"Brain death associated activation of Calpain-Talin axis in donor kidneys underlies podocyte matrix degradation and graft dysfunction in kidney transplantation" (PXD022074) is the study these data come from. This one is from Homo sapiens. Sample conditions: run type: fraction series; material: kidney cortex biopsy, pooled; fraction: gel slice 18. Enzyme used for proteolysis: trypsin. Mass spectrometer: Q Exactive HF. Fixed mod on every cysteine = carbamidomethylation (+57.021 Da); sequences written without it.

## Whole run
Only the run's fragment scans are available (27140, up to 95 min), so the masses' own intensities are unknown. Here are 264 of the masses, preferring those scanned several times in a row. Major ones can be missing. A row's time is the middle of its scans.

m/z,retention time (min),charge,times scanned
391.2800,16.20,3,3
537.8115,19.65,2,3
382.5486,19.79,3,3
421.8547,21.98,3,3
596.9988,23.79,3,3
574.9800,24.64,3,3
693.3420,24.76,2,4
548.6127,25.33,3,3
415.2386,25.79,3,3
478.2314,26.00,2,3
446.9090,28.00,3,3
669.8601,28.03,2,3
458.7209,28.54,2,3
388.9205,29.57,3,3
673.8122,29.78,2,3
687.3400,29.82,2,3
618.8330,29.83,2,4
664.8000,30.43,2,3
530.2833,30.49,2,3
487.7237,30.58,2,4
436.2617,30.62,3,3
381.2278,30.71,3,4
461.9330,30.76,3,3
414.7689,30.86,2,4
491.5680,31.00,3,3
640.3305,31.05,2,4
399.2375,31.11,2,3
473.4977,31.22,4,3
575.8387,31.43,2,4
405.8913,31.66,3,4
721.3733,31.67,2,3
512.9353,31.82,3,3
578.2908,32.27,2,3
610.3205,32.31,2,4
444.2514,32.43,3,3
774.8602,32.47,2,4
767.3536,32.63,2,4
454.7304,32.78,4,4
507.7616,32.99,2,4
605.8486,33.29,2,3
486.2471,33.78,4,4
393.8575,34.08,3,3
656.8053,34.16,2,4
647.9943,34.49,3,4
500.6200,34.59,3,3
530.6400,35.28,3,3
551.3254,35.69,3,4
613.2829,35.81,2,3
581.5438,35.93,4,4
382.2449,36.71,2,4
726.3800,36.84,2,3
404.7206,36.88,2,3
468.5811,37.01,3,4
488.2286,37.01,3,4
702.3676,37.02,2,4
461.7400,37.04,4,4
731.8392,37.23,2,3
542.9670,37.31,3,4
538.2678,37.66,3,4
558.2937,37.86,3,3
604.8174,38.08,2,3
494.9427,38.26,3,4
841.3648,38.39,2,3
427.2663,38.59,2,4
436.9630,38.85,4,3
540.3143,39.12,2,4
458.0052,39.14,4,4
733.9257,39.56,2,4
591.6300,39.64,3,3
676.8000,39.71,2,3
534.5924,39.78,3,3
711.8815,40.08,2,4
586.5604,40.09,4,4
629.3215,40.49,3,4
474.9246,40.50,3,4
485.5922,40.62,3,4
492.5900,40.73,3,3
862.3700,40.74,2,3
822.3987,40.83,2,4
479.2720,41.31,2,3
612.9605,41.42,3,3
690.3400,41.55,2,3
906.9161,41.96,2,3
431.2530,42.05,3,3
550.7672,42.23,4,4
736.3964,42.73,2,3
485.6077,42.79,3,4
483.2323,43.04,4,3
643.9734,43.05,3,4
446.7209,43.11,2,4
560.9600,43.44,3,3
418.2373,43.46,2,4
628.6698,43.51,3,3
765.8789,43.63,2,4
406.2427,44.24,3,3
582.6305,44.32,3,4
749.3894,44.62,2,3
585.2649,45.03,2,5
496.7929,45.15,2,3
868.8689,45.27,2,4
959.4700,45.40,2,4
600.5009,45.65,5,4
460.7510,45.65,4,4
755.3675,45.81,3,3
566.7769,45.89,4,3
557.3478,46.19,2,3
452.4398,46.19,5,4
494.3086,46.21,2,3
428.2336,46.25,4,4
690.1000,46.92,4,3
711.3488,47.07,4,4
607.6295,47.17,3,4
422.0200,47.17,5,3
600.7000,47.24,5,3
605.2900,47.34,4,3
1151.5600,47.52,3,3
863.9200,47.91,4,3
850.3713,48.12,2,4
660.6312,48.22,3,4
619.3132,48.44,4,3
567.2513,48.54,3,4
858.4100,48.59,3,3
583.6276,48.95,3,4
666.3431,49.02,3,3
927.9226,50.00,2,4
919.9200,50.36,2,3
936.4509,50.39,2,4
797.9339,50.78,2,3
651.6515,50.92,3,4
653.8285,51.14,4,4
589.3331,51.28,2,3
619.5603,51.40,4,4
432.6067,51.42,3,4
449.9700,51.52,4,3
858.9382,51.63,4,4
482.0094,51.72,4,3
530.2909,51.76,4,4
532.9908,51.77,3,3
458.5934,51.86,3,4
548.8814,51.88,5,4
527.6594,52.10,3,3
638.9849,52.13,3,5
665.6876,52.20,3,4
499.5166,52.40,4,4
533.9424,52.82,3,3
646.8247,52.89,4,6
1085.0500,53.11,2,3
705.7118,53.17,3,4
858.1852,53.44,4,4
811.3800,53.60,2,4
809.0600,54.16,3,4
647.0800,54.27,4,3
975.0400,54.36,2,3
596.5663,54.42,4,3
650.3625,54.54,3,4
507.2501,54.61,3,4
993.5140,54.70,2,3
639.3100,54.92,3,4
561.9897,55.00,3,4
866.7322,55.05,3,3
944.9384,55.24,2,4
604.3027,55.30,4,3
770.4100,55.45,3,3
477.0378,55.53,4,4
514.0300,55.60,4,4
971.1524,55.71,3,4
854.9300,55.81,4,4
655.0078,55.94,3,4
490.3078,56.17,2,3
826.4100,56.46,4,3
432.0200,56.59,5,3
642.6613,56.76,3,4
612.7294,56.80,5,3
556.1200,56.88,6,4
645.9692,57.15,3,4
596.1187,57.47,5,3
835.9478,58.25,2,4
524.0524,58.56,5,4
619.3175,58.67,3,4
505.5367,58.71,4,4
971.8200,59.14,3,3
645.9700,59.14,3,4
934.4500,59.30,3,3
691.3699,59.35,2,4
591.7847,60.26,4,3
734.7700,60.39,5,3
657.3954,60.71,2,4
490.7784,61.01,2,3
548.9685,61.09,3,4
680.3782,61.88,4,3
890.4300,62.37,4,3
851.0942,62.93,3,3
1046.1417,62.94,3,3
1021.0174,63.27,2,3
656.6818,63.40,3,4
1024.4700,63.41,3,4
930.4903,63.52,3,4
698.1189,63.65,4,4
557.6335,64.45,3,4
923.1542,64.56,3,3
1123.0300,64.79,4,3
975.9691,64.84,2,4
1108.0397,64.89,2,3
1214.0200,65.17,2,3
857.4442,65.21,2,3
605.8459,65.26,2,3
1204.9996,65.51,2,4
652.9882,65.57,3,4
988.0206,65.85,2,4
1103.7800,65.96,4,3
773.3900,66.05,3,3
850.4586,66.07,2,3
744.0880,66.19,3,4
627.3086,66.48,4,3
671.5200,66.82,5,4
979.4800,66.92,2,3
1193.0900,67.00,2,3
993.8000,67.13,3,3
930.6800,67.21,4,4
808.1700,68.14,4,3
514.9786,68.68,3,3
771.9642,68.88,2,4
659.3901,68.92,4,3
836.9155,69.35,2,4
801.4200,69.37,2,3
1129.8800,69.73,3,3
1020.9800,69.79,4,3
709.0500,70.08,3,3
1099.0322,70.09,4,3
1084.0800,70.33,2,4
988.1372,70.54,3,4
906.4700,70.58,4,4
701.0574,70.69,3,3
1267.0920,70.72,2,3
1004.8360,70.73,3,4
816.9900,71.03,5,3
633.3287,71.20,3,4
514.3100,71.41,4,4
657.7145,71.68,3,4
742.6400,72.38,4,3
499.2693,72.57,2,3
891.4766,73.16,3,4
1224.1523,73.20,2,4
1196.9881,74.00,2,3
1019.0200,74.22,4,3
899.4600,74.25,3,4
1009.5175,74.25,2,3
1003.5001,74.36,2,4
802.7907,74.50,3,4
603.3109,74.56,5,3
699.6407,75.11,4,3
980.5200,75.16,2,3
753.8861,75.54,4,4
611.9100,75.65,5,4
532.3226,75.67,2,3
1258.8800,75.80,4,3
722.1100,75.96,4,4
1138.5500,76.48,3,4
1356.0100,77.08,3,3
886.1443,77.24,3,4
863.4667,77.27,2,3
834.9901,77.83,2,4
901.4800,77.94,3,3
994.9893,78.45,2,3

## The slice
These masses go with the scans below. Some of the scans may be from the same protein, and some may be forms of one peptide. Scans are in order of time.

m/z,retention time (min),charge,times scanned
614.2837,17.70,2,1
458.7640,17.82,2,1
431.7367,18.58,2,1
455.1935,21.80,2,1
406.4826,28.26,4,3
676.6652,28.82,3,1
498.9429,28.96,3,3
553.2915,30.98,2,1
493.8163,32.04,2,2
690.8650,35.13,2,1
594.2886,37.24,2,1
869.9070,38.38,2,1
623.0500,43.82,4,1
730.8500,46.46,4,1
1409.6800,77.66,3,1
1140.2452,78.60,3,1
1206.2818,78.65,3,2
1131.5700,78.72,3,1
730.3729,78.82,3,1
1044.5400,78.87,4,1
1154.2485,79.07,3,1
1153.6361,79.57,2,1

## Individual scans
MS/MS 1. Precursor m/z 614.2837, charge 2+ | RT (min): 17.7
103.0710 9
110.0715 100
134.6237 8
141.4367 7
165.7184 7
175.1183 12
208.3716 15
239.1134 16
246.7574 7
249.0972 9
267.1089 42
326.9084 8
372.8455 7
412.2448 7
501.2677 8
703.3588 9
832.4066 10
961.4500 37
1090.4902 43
Labelled peaks: 175.1183 [y1 +R], 703.3588 [y6], 832.4066 [y7 +E], 961.4500 [y8 +E], 1090.4902 [y9 +E], 267.1089 [b2 +HE], 249.0972 [b2-H2O], 239.1134 [a2], 110.0715 [imm(H)]
First choice: HEEEEAKAER (prob. 90%)

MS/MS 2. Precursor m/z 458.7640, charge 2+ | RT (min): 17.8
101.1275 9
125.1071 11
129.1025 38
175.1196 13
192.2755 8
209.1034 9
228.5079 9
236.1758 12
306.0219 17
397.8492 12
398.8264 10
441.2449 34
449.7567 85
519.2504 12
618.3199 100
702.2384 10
Labelled peaks: 175.1196 [y1 +R], 519.2504 [y4 +SQE], 618.3199 [y5 +V], 449.7567 [prec-H2O++]
First choice: KLGVSQER (prob. 90%)

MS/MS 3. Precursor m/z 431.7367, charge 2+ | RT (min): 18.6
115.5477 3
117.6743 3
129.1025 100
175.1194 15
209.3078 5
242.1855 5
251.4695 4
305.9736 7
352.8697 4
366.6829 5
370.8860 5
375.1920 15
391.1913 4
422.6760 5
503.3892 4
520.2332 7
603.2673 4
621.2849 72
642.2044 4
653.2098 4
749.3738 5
Labelled peaks: 175.1194 [y1 +R], 391.1913 [y3 +SE], 520.2332 [y4 +E], 621.2849 [y5 +T], 749.3738 [y6 +K], 375.1920 [y6++], 242.1855 [b2 +LK], 603.2673 [y5-H2O], 366.6829 [y6-NH3++]
First choice: LKTESER (prob. 99%)

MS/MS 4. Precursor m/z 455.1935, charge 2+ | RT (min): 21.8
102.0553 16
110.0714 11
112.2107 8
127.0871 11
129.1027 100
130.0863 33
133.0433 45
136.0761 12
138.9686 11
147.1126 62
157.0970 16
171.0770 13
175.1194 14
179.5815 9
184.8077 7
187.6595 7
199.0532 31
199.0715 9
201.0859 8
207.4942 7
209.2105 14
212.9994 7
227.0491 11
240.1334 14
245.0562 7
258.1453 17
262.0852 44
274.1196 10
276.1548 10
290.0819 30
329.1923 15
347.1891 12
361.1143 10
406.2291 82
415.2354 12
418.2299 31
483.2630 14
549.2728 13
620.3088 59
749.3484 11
Labelled peaks: 147.1126 [y1 +K], 276.1548 [y2 +E], 347.1891 [y3 +A], 418.2299 [y4 +A], 549.2728 [y5 +M], 620.3088 [y6 +A], 749.3484 [y7 +E], 290.0819 [b2 +CE], 361.1143 [b3 +A], 129.1027 [y1-H2O], 130.0863 [y1-NH3], 258.1453 [y2-H2O], 133.0433 [a1], 262.0852 [a2], 201.0859 [int. EA], 274.1196 [int. AMA], 102.0553 [imm(E)]
First choice: CEAMAAEK (prob. 99%)

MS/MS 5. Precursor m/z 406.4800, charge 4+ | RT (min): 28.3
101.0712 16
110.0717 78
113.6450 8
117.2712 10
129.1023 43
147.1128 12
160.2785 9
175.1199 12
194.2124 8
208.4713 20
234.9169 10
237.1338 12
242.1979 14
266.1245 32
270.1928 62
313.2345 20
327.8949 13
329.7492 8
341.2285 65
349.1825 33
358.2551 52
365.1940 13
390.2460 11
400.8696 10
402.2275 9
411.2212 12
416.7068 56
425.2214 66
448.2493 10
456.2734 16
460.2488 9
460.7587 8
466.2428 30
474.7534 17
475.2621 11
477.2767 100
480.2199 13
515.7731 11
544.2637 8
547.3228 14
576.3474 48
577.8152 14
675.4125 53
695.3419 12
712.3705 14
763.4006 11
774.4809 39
Labelled peaks: 147.1128 [y1 +K], 390.2460 [y3 +SR], 477.2767 [y4 +S], 576.3474 [y5 +V], 675.4125 [y6 +V], 774.4809 [y7 +V], 456.2734 [y8++ +H], 577.8152 [y11++ +DGA], 270.1928 [b2 +RL], 341.2285 [b3 +A], 712.3705 [b7], 425.2214 [b8++ +H], 474.7534 [b9++ +V], 129.1023 [y1-H2O], 460.2488 [y4-NH3], 695.3419 [b7-NH3], 416.7068 [b8-NH3++], 466.2428 [b9-NH3++], 515.7731 [b10-NH3++], 242.1979 [a2], 313.2345 [a3], 402.2275 [prec-NH3++++], 237.1338 [int. HV], 266.1245 [int. GAH], 365.1940 [int. GAHV], 101.0712 [imm(Q)], 110.0717 [imm(H)]
First choice: RLAQDGAHVVVSSRK (prob. 90%)

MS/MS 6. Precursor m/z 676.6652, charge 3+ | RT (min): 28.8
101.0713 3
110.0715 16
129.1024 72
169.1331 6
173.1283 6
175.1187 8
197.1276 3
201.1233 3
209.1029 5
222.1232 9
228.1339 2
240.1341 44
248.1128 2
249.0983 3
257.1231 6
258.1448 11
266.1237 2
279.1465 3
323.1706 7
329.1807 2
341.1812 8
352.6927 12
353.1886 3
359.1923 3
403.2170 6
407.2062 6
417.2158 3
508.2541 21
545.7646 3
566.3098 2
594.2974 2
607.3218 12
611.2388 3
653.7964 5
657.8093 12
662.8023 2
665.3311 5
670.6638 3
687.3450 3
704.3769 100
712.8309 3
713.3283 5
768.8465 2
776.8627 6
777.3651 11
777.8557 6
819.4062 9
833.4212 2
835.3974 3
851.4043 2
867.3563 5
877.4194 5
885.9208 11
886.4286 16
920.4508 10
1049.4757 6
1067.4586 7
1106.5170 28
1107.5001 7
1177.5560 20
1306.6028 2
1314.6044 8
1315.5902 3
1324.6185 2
Labelled peaks: 175.1187 [y1 +R], 407.2062 [y3 +TM], 508.2541 [y4 +T], 607.3218 [y5 +V], 704.3769 [y6 +P], 352.6927 [y6++], 819.4062 [y7 +D], 920.4508 [y8 +T], 1049.4757 [y9 +E], 1106.5170 [y10 +G], 1177.5560 [y11 +A], 1314.6044 [y12 +H], 657.8093 [y12++], 835.3974 [y15++ +VQQ], 885.9208 [y16++ +T], 258.1448 [b2 +EK], 359.1923 [b3 +T], 1324.6185 [b12], 662.8023 [b12++], 687.3450 [y6-NH3], 712.8309 [y13-H2O++], 713.3283 [y13-NH3++], 776.8627 [y14-H2O++], 777.3651 [y14-NH3++], 877.4194 [y16-NH3++], 240.1341 [b2-H2O], 341.1812 [b3-H2O], 833.4212 [b7-H2O], 417.2158 [b7-H2O++], 545.7646 [b10-H2O++], 1306.6028 [b12-H2O], 653.7964 [b12-H2O++], 670.6638 [prec-H2O+++], 169.1331 [int. PV-CO], 173.1283 [int. TV-CO], 197.1276 [int. PV], 201.1233 [int. TV], 209.1029 [int. HA], 228.1339 [int. VQ], 257.1231 [int. QQ], 266.1237 [int. QH], 329.1807 [int. TVQ], 101.0713 [imm(Q)], 110.0715 [imm(H)], 886.4286 [y16++ isotope]
First choice: EKTVQQHAGETDPVTTMR (prob. 99%)

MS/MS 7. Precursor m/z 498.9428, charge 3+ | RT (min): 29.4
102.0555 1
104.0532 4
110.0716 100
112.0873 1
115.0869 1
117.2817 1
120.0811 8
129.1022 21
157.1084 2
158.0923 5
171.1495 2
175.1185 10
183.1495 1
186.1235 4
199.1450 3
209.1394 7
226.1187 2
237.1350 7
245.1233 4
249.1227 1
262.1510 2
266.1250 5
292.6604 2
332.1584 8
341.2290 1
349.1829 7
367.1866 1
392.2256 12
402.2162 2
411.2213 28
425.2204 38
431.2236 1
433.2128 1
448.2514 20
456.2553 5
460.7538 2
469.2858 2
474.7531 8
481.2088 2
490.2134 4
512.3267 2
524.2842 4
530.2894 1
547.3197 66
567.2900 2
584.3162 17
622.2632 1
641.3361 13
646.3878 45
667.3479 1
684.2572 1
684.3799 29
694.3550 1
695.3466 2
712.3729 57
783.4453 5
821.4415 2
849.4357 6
Compared with scan 5, this peptide measures about 128.08 Da lighter. Recurring here: scan 5's b3, b7, b8++ and b9++. Shifted by that mass, divided by the ion's charge: that scan's y4 to 349.1829 (y3 here), y5 to 448.2514 (y4 here), y6 to 547.3197 (y5 here), y7 to 646.3878 (y6 here), y8++ to 392.2256 (y7++ here).
Labelled peaks: 175.1185 [y1 +R], 262.1510 [y2 +S], 349.1829 [y3 +S], 448.2514 [y4 +V], 547.3197 [y5 +V], 646.3878 [y6 +V], 783.4453 [y7 +H], 392.2256 [y7++], 456.2553 [y9++ +GA], 341.2290 [b3 +RLA], 469.2858 [b4 +Q], 584.3162 [b5 +D], 292.6604 [b5++], 641.3361 [b6 +G], 712.3729 [b7 +A], 849.4357 [b8 +H], 425.2204 [b8++], 474.7531 [b9++ +V], 524.2842 [b10++ +V], 157.1084 [y1-H2O], 158.0923 [y1-NH3], 245.1233 [y2-NH3], 332.1584 [y3-NH3], 431.2236 [y4-NH3], 530.2894 [y5-NH3], 567.2900 [b5-NH3], 695.3466 [b7-NH3], 684.3799 [a7], 821.4415 [a8], 171.1495 [int. VV-CO], 199.1450 [int. VV], 209.1394 [int. HV-CO], 237.1350 [int. HV], 266.1250 [int. GAH], 110.0716 [imm(H)], 112.0873 [imm(R-NH3)]
First choice: RLAQDGAHVVVSSR (prob. 99%)

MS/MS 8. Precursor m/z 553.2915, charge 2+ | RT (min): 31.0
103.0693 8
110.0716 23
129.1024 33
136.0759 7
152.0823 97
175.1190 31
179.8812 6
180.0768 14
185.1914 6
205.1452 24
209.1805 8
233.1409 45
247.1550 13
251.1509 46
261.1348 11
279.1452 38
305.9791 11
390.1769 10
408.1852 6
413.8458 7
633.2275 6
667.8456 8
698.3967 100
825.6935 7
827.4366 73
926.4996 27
Labelled peaks: 175.1190 [y1 +R], 698.3967 [y7], 827.4366 [y8 +E], 926.4996 [y9 +V], 180.0768 [b1 +(ac)-H], 279.1452 [b2 +V], 408.1852 [b3 +E], 261.1348 [b2-H2O], 390.1769 [b3-H2O], 152.0823 [a1], 251.1509 [a2], 110.0716 [imm(H)]
First choice: (ac)-HVEPGNAAIR (prob. 35%) / none of these (prob. 65%)

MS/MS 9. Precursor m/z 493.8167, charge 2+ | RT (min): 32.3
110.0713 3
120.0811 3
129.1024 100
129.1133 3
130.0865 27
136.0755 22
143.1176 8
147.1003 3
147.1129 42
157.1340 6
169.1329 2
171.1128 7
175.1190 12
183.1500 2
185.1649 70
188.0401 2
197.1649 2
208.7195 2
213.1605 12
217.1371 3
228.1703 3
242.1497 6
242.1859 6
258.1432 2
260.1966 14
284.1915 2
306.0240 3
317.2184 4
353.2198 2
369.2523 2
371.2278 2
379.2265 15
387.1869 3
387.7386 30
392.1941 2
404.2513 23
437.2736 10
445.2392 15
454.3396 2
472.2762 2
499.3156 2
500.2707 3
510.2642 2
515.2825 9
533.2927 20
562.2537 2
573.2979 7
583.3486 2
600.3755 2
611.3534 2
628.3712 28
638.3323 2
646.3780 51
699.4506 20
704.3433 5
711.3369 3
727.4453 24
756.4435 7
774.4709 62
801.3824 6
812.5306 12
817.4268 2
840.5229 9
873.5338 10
Labelled peaks: 147.1129 [y1 +K], 260.1966 [y2 +L], 317.2184 [y3 +G], 404.2513 [y4 +S], 533.2927 [y5 +E], 646.3780 [y6 +L], 774.4709 [y7 +K], 387.7386 [y7++], 873.5338 [y8 +V], 437.2736 [y8++], 213.1605 [b2 +LV], 454.3396 [b4 +KL], 840.5229 [b8], 129.1024 [y1-H2O], 130.0865 [y1-NH3], 242.1859 [y2-H2O], 515.2825 [y5-H2O], 258.1432 [y5-H2O++], 628.3712 [y6-H2O], 379.2265 [y7-NH3++], 185.1649 [a2], 143.1176 [int. GL-CO], 171.1128 [int. GL], 228.1703 [int. VK], 353.2198 [int. KLE-H2O], 371.2278 [int. KLE], 387.1869 [int. LESG]
First choice: LVKLESGLK (prob. 99%)

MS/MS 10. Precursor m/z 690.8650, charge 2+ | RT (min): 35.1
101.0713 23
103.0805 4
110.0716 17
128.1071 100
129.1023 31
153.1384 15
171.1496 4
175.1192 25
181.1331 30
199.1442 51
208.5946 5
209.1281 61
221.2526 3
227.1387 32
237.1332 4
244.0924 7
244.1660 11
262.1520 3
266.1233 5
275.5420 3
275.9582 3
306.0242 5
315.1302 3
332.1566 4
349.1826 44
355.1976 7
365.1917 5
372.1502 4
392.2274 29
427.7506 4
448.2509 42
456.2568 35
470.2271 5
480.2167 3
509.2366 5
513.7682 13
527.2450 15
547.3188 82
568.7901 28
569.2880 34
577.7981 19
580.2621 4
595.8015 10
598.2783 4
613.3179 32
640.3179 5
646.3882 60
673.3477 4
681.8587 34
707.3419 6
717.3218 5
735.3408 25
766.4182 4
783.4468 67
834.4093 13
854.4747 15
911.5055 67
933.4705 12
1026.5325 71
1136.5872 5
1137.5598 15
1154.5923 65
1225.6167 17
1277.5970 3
Relative to scan 7, the neutral mass is about 114.09 Da lighter. Recurring here: scan 7's y2, y3, y4, y5, y6, y7, y7++ and y9++. Shifted by that mass: that scan's b3 to 227.1387 (b2 here), b4 to 355.1976 (b3 here), b5 to 470.2271 (b4 here), b6 to 527.2450 (b5 here), b7 to 598.2783 (b6 here).
Labelled peaks: 175.1192 [y1 +R], 262.1520 [y2 +S], 349.1826 [y3 +S], 448.2509 [y4 +V], 547.3188 [y5 +V], 646.3882 [y6 +V], 783.4468 [y7 +H], 392.2274 [y7++], 911.5055 [y9 +GA], 456.2568 [y9++], 1026.5325 [y10 +D], 513.7682 [y10++], 1154.5923 [y11 +Q], 577.7981 [y11++], 1225.6167 [y12 +A], 613.3179 [y12++], 227.1387 [b2 +(ac)-LA], 355.1976 [b3 +Q], 470.2271 [b4 +D], 527.2450 [b5 +G], 598.2783 [b6 +A], 735.3408 [b7 +H], 834.4093 [b8 +V], 933.4705 [b9 +V], 332.1566 [y3-NH3], 766.4182 [y7-NH3], 1136.5872 [y11-H2O], 1137.5598 [y11-NH3], 568.7901 [y11-H2O++], 569.2880 [y11-NH3++], 209.1281 [b2-H2O], 509.2366 [b5-H2O], 128.1071 [a1], 199.1442 [a2], 707.3419 [a7], 681.8587 [prec-H2O++], 237.1332 [int. HV], 244.0924 [int. QD], 266.1233 [int. GAH], 315.1302 [int. AQD], 365.1917 [int. GAHV], 372.1502 [int. AQDG], 101.0713 [imm(Q)], 110.0716 [imm(H)]
First choice: (ac)-LAQDGAHVVVSSR (prob. 80%) / none of these (prob. 20%)

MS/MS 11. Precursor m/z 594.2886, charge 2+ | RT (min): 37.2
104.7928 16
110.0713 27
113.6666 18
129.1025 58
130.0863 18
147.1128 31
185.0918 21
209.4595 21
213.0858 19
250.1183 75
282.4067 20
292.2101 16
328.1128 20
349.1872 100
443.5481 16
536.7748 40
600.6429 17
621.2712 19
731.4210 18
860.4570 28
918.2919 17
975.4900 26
Labelled peaks: 147.1128 [y1 +K], 731.4210 [y5], 860.4570 [y6 +E], 975.4900 [y7 +D], 536.7748 [y8++ +P], 213.0858 [b2 +DP], 328.1128 [b3 +D], 129.1025 [y1-H2O], 130.0863 [y1-NH3], 185.0918 [a2]
First choice: DPDEWRLEK (prob. 99%)

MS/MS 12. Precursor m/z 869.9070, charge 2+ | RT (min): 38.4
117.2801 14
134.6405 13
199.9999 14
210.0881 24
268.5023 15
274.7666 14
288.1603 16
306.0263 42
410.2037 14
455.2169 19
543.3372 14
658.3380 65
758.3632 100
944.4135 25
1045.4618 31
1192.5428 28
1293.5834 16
Labelled peaks: 758.3632 [y6], 944.4135 [y8 +GE], 1045.4618 [y9 +T], 1192.5428 [b12], 1293.5834 [b13 +T]
First choice: ASSVTTFTGEPNTCPR(me) (prob. 35%) / none of these (prob. 65%)

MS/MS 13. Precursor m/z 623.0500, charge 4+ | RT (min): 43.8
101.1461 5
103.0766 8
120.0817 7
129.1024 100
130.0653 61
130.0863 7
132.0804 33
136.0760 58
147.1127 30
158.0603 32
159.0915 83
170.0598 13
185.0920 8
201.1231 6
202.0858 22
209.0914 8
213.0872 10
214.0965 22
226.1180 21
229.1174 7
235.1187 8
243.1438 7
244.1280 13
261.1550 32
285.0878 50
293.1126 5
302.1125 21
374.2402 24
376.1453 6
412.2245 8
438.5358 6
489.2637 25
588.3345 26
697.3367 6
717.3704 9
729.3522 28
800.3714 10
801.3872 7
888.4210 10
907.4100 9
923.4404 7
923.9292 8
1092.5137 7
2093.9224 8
Labelled peaks: nothing assigned
First choice: no reliable match

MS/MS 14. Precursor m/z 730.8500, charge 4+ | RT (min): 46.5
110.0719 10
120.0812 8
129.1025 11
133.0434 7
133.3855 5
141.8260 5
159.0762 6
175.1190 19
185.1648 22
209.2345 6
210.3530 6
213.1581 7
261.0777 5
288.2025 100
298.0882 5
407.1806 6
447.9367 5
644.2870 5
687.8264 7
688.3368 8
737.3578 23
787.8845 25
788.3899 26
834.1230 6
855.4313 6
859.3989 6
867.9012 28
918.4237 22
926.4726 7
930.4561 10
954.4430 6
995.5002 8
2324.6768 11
Labelled peaks: 175.1190 [y1 +R], 288.2025 [y2 +I], 930.4561 [y8], 687.8264 [y11++ +CQR], 737.3578 [y12++ +V], 787.8845 [y13++ +T], 867.9012 [y14++ +C], 918.4237 [y15++ +T], 213.1581 [b2 +LV], 855.4313 [b8], 926.4726 [b9 +A], 859.3989 [y14-NH3++], 995.5002 [b10-H2O], 185.1648 [a2], 159.0762 [int. GT], 110.0719 [imm(H)], 120.0812 [imm(F)], 133.0434 [imm(C(cam))], 788.3899 [y13++ isotope]
First choice: LVEAHGTFASATCTVCQRPFPGEDIR at M+1 (prob. 85%) / none of these (prob. 15%)

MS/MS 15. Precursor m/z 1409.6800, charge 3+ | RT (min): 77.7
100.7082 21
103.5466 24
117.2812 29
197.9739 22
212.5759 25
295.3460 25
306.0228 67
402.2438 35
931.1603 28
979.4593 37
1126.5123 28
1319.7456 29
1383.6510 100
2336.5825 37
Labelled peaks: 402.2438 [y3 +VQR], 979.4593 [y8], 1126.5123 [y9 +F], 1383.6510 [y12 +GSL]
First choice: TLMM(ox)FVTVSGSPTEKETEEITSLWQGSLFNANYDVQR at M+2 (prob. 30%) / TLM(ox)MFVTVSGSPTEKETEEITSLWQGSLFNANYDVQR at M+2 (prob. 25%) / TLMMFVTVSGSPTEKETEEITSLW(ox)QGSLFNANYDVQR at M+2 (prob. 5%) / none of these (prob. 40%)
The fragments leave the site open.

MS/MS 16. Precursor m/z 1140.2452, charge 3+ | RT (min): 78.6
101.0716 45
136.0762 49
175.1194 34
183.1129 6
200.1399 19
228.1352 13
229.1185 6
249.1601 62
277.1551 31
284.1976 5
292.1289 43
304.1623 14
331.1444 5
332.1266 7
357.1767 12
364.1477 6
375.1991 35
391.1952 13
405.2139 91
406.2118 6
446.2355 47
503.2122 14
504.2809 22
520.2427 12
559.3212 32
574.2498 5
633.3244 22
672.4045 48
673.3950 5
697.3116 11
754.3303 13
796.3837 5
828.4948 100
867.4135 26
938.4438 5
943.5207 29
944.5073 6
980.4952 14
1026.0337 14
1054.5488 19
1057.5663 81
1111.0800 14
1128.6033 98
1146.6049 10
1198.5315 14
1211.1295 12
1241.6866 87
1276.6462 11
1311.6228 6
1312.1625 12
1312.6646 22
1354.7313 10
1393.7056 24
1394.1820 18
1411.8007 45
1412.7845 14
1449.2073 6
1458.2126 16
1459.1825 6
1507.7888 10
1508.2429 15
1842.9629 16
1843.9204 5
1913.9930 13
Labelled peaks: 175.1194 [y1 +R], 304.1623 [y2 +E], 375.1991 [y3 +A], 446.2355 [y4 +A], 559.3212 [y5 +L], 672.4045 [y6 +L], 828.4948 [y8 +GV], 943.5207 [y9 +D], 1057.5663 [y10 +N], 1128.6033 [y11 +A], 1241.6866 [y12 +L], 1411.8007 [y14 +GI], 1842.9629 [y18], 1913.9930 [y19 +A], 1026.0337 [y20++ +H], 1054.5488 [y21++ +G], 1111.0800 [y22++ +I], 1146.6049 [y23++ +A], 1211.1295 [y24++ +E], 1276.6462 [y25++ +M], 1312.1625 [y26++ +A], 1393.7056 [y27++ +Y], 1458.2126 [y28++ +E], 277.1551 [b2 +LY], 405.2139 [b3 +Q], 504.2809 [b4 +V], 633.3244 [b5 +E], 796.3837 [b6 +Y], 867.4135 [b7 +A], 1198.5315 [b10 +MEA], 1311.6228 [b11 +I], 1449.2073 [y28-H2O++], 249.1601 [a2], 200.1399 [int. QV-CO], 228.1352 [int. QV], 229.1185 [int. VE], 284.1976 [int. LGI], 292.1289 [int. YQ], 331.1444 [int. CLG], 332.1266 [int. AME], 357.1767 [int. QVE], 364.1477 [int. EYA], 391.1952 [int. YQV], 520.2427 [int. YQVE], 101.0716 [imm(Q)], 136.0762 [imm(Y)], 1312.6646 [y26++ isotope]
First choice: LYQVEYAMEAIGHAGTCLGILANDGVLLAAER (prob. 99%)

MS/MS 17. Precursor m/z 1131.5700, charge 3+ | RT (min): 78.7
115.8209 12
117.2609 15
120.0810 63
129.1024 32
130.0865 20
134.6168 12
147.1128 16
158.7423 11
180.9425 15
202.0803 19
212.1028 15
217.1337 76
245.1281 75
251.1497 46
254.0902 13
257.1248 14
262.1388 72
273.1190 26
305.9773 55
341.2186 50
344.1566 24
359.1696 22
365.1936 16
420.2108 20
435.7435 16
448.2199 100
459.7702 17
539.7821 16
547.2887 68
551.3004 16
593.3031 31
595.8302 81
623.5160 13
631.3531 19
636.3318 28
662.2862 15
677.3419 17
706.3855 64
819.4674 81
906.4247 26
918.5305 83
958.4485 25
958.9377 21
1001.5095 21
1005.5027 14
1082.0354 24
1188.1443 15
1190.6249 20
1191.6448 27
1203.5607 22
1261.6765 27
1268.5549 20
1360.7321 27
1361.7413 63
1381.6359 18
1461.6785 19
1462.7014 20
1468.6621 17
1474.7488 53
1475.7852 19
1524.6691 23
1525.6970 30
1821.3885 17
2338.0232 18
Labelled peaks: 147.1128 [y1 +K], 262.1388 [y2 +D], 448.2199 [y3 +W], 547.2887 [y4 +V], 906.4247 [y7 +TEE], 1005.5027 [y8 +V], 1524.6691 [y13], 958.4485 [y16++ +PFF], 251.1497 [b2 +LH], 365.1936 [b4 +GG], 593.3031 [b6 +ID], 706.3855 [b7 +I], 819.4674 [b8 +L], 918.5305 [b9 +V], 459.7702 [b9++], 595.8302 [b12++ +SNA], 1261.6765 [b13 +A], 631.3531 [b13++], 1360.7321 [b14 +V], 129.1024 [y1-H2O], 130.0865 [y1-NH3], 551.3004 [b11-H2O++], 1462.7014 [b28-H2O++], 202.0803 [int. SN], 212.1028 [int. NP], 217.1337 [int. PF-CO], 245.1281 [int. PF], 257.1248 [int. NAA], 273.1190 [int. SNA], 344.1566 [int. SNAA], 359.1696 [int. NPF], 120.0810 [imm(F)], 1361.7413 [b14 isotope]
First choice: LHGGIDILVSNAAVNPFFGSIM(ox)DVTEEVWDK at M+3 (prob. 45%) / LHGGIDILVSNAAVN(deam)PFFGSLM(ox)DVTEEVWDK at M+2 (prob. 35%) / LHGGIDILVSNAAVNPFFGSLM(ox)DVTEEVWDK at M+3 (prob. 15%)

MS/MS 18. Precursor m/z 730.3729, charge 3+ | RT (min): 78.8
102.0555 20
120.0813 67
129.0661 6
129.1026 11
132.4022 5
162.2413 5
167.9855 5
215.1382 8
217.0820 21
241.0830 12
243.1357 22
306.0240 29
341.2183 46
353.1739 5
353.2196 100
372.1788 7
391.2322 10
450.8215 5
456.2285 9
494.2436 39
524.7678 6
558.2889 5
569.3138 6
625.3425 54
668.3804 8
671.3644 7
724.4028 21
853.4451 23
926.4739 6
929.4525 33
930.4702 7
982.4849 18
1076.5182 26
Labelled peaks: nothing assigned
First choice: unidentified

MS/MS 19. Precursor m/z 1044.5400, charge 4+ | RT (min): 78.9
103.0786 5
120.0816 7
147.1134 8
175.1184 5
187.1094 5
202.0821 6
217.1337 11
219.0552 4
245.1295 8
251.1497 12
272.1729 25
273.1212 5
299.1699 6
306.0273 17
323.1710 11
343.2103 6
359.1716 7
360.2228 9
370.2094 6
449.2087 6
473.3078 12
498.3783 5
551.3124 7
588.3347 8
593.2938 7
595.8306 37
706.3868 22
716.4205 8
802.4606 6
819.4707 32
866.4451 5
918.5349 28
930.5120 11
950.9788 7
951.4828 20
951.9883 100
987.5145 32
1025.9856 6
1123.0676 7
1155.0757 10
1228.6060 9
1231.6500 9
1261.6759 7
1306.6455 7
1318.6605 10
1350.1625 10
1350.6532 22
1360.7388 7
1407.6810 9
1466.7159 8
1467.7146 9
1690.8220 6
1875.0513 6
Labelled peaks: 147.1134 [y1 +K], 360.2228 [y3 +NV], 473.3078 [y4 +I], 588.3347 [y5 +D], 802.4606 [y7 +TL], 1231.6500 [y10 +WDK], 1025.9856 [y17++], 1350.1625 [y23++], 251.1497 [b2 +LH], 593.2938 [b6], 706.3868 [b7 +I], 819.4707 [b8 +L], 918.5349 [b9 +V], 595.8306 [b12++ +SNA], 1261.6759 [b13 +A], 1360.7388 [b14 +V], 551.3124 [b11-H2O++], 359.1716 [int. NPF], 120.0816 [imm(F)], 1350.6532 [y23++ isotope]
First choice: LHGGIDILVSNAAVNPFFGSIM(ox)DVTEEVWDKTLDINVK at M+2 (prob. 55%) / LHGGIDILVSNAAVNPFFGSLM(ox)DVTEEVWDKTLDINVK at M+2 (prob. 20%) / LHGGIDILVSNAAVN(deam)PFFGSLM(ox)DVTEEVWDKTLDINVK at M+1 (prob. 10%)

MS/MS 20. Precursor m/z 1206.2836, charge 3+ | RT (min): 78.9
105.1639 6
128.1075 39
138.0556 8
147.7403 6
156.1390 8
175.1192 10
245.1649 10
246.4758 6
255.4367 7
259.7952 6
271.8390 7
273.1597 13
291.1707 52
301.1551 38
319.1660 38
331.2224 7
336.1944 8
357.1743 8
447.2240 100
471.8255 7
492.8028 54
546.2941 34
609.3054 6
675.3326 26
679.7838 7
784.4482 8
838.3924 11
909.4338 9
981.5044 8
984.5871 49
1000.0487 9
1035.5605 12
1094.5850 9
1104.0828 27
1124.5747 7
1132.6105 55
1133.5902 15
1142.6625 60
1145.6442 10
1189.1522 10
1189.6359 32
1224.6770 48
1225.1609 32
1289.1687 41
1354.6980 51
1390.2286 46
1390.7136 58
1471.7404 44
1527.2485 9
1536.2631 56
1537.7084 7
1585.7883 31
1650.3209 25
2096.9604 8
Labelled peaks: 175.1192 [y1 +R], 331.2224 [y2 +R], 984.5871 [y9], 492.8028 [y9++], 784.4482 [y15++], 1000.0487 [y19++], 1035.5605 [y20++ +A], 1104.0828 [y21++ +H], 1132.6105 [y22++ +G], 1189.1522 [y23++ +I], 1224.6770 [y24++ +A], 1289.1687 [y25++ +E], 1354.6980 [y26++ +M], 1390.2286 [y27++ +A], 1471.7404 [y28++ +Y], 1536.2631 [y29++ +E], 1585.7883 [y30++ +V], 319.1660 [b2 +(ac)-LY], 447.2240 [b3 +Q], 546.2941 [b4 +V], 675.3326 [b5 +E], 838.3924 [b6 +Y], 909.4338 [b7 +A], 1527.2485 [y29-H2O++], 301.1551 [b2-H2O], 128.1075 [a1], 291.1707 [a2], 357.1743 [int. QVE]
First choice: (ac)-LYQVEYAMEAIGHAGTCLGILANDGVLLAAERR (prob. 80%) / none of these (prob. 20%)

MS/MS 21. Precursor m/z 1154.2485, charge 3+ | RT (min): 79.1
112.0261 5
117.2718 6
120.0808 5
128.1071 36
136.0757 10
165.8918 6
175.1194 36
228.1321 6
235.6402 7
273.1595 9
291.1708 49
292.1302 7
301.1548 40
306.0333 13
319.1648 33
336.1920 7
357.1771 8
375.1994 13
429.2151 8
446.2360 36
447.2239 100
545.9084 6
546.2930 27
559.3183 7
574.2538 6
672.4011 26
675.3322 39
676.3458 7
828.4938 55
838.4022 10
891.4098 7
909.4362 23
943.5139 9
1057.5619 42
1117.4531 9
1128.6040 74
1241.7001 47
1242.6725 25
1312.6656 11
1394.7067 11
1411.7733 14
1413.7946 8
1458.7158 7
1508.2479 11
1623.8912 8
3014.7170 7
Against scan 16, this peptide measures about 42.01 Da heavier. The peaks in common include that scan's y5, y6, y8, y9, y10, y11, y12 and y14. Shifted by that mass: that scan's b2 to 319.1648, b3 to 447.2239, b4 to 546.2930, b5 to 675.3322, b6 to 838.4022.
Labelled peaks: 175.1194 [y1 +R], 375.1994 [y3 +AE], 446.2360 [y4 +A], 559.3183 [y5 +L], 672.4011 [y6 +L], 828.4938 [y8 +GV], 943.5139 [y9 +D], 1057.5619 [y10 +N], 1128.6040 [y11 +A], 1241.7001 [y12 +L], 1411.7733 [y14 +GI], 319.1648 [b2 +(ac)-LY], 447.2239 [b3 +Q], 546.2930 [b4 +V], 675.3322 [b5 +E], 838.4022 [b6 +Y], 909.4362 [b7 +A], 1508.2479 [b28++], 301.1548 [b2-H2O], 429.2151 [b3-H2O], 128.1071 [a1], 291.1708 [a2], 228.1321 [int. QV], 292.1302 [int. YQ], 357.1771 [int. QVE], 136.0757 [imm(Y)]
First choice: (ac)-LYQVEYAMEAIGHAGTCLGILANDGVLLAAER (prob. 90%)

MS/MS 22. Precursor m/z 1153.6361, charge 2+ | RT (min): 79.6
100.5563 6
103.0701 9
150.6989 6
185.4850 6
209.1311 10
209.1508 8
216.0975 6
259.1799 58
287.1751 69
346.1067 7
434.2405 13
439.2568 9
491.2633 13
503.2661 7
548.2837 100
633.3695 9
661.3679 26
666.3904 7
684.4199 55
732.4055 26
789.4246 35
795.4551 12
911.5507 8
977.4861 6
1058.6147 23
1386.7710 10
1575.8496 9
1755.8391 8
Labelled peaks: 684.4199 [y6], 911.5507 [y8 +VQ], 1058.6147 [y9 +F], 287.1751 [b2 +(+26)-FL], 434.2405 [b3 +F], 491.2633 [b4 +G], 548.2837 [b5 +G], 661.3679 [b6 +L], 732.4055 [b7 +A], 789.4246 [b8 +G], 977.4861 [b10 +MG], 795.4551 [y7-NH3], 259.1799 [a2], 633.3695 [a6]
First choice: (+26)-FLFGGLAGMGATVFVQPLDLVK (prob. 90%)

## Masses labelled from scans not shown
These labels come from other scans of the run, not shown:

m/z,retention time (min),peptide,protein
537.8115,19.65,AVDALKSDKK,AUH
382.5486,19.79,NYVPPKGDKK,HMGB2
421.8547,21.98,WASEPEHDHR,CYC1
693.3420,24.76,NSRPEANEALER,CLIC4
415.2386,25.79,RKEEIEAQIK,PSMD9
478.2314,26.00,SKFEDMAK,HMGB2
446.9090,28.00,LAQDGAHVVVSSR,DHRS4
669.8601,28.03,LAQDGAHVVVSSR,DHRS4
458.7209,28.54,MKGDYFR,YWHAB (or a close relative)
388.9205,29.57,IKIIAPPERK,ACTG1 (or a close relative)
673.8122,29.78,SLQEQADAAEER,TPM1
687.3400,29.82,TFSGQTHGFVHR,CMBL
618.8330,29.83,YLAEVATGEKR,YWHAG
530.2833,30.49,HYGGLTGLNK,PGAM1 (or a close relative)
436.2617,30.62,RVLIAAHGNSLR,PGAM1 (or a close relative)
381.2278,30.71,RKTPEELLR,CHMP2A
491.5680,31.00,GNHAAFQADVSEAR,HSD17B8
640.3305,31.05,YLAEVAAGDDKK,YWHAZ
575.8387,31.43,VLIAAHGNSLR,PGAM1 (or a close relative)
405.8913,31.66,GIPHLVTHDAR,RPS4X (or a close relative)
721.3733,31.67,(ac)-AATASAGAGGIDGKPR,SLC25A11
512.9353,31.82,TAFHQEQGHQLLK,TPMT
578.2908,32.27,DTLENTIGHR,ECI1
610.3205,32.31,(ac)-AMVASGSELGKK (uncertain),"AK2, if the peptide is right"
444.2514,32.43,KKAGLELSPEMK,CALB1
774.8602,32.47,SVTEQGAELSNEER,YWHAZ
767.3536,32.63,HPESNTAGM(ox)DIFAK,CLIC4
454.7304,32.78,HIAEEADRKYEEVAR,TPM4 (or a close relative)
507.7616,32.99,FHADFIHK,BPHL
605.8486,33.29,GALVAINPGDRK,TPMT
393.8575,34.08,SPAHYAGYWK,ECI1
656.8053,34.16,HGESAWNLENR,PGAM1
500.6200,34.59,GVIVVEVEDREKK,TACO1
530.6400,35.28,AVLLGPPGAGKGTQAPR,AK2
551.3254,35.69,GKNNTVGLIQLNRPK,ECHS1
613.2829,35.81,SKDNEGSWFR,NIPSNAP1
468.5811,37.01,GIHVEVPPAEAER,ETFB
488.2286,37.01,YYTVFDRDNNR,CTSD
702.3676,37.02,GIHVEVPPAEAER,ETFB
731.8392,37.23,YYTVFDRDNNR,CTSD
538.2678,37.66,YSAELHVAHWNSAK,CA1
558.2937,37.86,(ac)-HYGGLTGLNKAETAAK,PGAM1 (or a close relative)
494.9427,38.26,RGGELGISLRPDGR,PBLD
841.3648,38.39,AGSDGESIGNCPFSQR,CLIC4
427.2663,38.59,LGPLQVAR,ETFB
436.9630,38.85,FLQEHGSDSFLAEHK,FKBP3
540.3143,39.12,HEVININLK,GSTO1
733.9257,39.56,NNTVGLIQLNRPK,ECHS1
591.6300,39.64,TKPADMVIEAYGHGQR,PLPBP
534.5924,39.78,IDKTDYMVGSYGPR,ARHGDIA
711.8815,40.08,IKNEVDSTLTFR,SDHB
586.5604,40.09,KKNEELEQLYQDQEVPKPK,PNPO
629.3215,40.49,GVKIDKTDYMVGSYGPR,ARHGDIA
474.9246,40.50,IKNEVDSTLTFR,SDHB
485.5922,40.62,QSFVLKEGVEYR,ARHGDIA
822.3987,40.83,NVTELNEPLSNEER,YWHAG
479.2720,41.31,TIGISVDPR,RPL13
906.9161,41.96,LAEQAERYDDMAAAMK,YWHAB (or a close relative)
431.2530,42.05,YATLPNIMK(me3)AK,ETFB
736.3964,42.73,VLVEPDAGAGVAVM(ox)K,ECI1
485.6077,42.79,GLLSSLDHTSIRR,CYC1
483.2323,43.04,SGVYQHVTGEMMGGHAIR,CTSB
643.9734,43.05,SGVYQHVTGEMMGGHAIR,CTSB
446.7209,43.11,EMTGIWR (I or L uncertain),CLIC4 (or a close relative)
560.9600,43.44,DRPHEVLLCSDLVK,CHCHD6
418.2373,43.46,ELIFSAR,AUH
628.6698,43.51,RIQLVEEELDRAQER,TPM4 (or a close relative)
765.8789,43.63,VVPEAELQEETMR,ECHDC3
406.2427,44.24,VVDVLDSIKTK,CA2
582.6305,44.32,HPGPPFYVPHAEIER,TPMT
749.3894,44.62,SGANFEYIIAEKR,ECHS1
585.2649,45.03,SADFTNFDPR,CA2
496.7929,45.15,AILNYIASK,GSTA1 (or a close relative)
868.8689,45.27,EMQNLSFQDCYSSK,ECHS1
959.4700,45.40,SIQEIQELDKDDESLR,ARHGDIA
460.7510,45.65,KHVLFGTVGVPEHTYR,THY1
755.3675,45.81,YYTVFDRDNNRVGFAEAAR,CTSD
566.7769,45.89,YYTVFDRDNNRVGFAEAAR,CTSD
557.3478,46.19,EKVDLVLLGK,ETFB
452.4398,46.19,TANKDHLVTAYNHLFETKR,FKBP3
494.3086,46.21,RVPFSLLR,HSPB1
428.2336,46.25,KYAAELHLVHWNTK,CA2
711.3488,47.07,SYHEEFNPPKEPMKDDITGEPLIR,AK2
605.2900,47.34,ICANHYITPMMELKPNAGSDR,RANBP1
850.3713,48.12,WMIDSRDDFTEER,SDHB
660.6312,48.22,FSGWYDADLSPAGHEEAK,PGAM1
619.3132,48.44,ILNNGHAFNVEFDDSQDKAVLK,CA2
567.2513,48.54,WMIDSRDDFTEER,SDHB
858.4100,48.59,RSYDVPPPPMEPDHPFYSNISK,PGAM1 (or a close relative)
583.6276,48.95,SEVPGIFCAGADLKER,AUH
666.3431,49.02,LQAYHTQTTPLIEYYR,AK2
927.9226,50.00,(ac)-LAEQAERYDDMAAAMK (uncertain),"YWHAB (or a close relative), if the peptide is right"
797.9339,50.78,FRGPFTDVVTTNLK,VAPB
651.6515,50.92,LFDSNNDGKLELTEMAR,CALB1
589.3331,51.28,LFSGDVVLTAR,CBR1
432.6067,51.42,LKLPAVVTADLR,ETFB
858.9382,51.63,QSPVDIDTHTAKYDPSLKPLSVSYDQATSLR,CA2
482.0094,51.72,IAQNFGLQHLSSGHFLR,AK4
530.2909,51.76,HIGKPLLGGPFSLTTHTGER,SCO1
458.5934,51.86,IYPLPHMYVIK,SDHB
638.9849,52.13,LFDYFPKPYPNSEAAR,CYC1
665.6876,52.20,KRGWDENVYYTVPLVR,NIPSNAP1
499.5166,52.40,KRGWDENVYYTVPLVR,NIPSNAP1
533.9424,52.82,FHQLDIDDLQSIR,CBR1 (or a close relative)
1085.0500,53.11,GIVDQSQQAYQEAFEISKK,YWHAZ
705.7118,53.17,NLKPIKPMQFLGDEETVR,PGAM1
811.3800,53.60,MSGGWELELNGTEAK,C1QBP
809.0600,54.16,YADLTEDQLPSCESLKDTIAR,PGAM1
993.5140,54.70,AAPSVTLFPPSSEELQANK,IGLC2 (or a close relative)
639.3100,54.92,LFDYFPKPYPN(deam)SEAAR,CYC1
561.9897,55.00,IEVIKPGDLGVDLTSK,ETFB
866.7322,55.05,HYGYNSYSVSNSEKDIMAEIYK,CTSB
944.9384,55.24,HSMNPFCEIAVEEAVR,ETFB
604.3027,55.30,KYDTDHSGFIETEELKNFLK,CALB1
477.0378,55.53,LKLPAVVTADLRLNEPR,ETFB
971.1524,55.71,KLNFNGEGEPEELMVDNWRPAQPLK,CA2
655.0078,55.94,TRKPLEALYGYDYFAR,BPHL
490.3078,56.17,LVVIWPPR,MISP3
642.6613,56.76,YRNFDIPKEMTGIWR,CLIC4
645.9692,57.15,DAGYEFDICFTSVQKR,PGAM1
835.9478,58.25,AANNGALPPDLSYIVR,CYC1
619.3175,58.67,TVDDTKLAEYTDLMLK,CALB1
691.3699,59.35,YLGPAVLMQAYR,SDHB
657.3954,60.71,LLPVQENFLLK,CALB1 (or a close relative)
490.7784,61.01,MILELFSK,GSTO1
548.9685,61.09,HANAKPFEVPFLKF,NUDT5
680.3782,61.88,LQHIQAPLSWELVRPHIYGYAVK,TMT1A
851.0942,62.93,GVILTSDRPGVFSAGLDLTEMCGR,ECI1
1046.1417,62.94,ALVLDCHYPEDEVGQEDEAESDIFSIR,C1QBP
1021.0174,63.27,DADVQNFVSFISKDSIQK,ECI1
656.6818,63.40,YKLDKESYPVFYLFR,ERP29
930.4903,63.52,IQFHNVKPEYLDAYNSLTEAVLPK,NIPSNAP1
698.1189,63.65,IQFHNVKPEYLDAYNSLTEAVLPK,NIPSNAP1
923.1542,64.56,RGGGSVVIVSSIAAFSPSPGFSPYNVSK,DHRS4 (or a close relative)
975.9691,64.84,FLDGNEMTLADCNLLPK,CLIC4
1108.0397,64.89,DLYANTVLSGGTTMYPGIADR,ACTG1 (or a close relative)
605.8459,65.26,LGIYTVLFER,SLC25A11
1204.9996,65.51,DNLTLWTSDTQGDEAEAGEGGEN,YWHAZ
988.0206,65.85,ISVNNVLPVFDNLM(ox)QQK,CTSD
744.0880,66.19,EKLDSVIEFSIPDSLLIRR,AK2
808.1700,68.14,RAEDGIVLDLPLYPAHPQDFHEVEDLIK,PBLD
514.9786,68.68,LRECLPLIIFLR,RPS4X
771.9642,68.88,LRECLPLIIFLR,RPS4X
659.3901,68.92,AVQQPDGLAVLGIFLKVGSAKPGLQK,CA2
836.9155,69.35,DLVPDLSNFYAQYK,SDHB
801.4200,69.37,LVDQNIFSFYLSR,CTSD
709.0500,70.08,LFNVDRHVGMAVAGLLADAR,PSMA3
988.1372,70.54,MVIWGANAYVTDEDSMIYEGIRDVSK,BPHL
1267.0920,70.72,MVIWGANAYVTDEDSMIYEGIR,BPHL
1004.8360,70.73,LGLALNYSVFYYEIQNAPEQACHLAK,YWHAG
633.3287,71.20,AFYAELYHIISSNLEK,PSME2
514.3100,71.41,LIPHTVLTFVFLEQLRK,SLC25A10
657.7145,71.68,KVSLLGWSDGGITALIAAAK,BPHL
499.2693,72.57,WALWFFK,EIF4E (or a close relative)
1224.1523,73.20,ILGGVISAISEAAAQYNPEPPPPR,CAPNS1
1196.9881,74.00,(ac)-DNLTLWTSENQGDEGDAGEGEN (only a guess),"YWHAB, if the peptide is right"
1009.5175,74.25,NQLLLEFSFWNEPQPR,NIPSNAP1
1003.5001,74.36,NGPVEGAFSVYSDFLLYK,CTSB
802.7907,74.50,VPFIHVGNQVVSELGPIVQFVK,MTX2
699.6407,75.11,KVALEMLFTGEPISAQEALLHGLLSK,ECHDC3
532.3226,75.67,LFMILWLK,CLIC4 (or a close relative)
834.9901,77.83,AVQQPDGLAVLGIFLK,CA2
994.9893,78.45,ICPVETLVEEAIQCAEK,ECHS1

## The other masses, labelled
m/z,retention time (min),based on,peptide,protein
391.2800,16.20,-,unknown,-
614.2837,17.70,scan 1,HEEEEAKAER,PSMA4
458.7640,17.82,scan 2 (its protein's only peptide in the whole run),KLGVSQER,LRCH2 (rests on one peptide)
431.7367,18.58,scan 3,LKTESER,USE1
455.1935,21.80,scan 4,CEAMAAEK,USE1
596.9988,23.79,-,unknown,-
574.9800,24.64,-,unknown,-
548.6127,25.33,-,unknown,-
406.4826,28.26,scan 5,RLAQDGAHVVVSSRK,DHRS4
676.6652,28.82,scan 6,EKTVQQHAGETDPVTTMR,HAGH
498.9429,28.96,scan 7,RLAQDGAHVVVSSR,DHRS4
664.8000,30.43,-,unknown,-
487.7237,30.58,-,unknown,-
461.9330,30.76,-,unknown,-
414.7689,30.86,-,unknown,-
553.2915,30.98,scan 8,(ac)-HVEPGNAAIR (only a guess),"HAGH, if the peptide is right"
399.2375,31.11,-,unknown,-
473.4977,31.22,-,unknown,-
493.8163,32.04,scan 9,LVKLESGLK,HAGH
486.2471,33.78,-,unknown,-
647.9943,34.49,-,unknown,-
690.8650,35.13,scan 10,(ac)-LAQDGAHVVVSSR (uncertain),"DHRS4, if the peptide is right"
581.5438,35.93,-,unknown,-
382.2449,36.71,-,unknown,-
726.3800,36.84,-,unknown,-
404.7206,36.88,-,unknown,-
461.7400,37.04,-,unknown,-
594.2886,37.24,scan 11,DPDEWRLEK,USE1
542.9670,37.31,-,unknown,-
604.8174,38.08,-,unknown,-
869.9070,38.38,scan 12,ASSVTTFTGEPNTCPR(me) (only a guess),"CRIP2, if the peptide is right"
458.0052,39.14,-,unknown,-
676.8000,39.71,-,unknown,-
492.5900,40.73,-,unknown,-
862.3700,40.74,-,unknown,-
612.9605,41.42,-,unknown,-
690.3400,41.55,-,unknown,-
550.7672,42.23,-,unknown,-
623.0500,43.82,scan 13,unknown,-
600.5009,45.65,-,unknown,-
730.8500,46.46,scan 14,LVEAHGTFASATCTVCQRPFPGEDIR at M+1,SIRT3
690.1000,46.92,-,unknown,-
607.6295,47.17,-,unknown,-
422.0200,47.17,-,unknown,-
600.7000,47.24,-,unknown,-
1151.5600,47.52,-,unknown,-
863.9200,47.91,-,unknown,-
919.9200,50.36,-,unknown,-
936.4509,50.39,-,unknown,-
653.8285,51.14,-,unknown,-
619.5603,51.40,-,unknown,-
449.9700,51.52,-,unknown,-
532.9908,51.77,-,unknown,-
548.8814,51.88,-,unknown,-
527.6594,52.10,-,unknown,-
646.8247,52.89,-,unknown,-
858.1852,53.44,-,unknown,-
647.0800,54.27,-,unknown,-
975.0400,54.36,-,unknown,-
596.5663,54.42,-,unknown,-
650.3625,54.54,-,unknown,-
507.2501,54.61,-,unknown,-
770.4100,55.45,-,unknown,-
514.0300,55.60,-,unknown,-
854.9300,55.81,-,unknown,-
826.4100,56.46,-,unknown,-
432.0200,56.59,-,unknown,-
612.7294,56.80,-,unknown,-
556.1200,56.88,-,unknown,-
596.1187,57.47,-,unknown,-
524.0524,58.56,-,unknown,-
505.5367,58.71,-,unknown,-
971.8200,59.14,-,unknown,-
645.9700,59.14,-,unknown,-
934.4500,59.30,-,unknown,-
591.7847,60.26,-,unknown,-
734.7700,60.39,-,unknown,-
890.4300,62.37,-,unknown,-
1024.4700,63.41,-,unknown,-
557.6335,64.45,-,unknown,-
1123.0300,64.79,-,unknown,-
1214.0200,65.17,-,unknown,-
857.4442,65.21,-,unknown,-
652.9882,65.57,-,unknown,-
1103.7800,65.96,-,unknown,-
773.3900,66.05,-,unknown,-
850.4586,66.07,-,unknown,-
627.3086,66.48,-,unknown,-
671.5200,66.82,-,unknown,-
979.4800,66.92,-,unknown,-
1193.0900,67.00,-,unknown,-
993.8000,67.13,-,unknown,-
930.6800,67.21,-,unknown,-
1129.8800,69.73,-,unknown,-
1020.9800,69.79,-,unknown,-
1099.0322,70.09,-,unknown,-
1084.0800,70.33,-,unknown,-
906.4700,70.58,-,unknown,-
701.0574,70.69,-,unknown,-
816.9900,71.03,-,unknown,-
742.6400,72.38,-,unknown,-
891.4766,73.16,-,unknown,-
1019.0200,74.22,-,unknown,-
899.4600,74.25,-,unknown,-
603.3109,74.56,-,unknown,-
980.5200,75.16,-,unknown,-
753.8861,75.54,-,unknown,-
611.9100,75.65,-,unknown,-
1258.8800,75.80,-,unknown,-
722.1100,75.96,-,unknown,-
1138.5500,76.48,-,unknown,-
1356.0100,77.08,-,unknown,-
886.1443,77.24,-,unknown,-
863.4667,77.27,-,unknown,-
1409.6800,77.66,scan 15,TLMM(ox)FVTVSGSPTEKETEEITSLWQGSLFNANYDVQR at M+2 (only a guess),"MESD, if the peptide is right"
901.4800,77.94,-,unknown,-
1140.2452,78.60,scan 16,LYQVEYAMEAIGHAGTCLGILANDGVLLAAER,PSMA4
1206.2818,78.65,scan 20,(ac)-LYQVEYAMEAIGHAGTCLGILANDGVLLAAERR (uncertain),"PSMA4, if the peptide is right"
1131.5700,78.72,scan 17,LHGGIDILVSNAAVNPFFGSIM(ox)DVTEEVWDK at M+3 (I or L uncertain),DHRS4 (or a close relative)
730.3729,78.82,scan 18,unknown,-
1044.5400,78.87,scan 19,LHGGIDILVSNAAVNPFFGSIM(ox)DVTEEVWDKTLDINVK at M+2 (I or L uncertain),DHRS4 (or a close relative)
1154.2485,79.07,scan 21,(ac)-LYQVEYAMEAIGHAGTCLGILANDGVLLAAER,PSMA4
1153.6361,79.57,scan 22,(+26)-FLFGGLAGMGATVFVQPLDLVK,SLC25A11

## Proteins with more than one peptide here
- Scans 1, 16 and 21: 2 peptides of Proteasome subunit alpha type-4 (PSMA4, P25789). These scans cover residues 18-49 and 240-249 of its 261 residues. Scan 20 may belong here too.
- Scans 3, 4 and 11: 3 peptides of Vesicle transport protein USE1 (USE1, Q9NZ43). These scans cover residues 17-24, 26-34 and 215-221 of its 259 residues.
- Scans 5, 7, 17 and 19: 4 peptides of Dehydrogenase/reductase SDR family member 4 (DHRS4, Q9BTZ2). These scans cover residues 51-65 and 106-143 of its 278 residues. 2 of the peptides could also come from a close relative. Scan 10 may belong here too.
- Scans 6 and 9: 2 peptides of Hydroxyacylglutathione hydrolase, mitochondrial (HAGH, Q16775). These scans cover residues 114-122 and 277-294 of its 308 residues. Scan 8 may belong here too.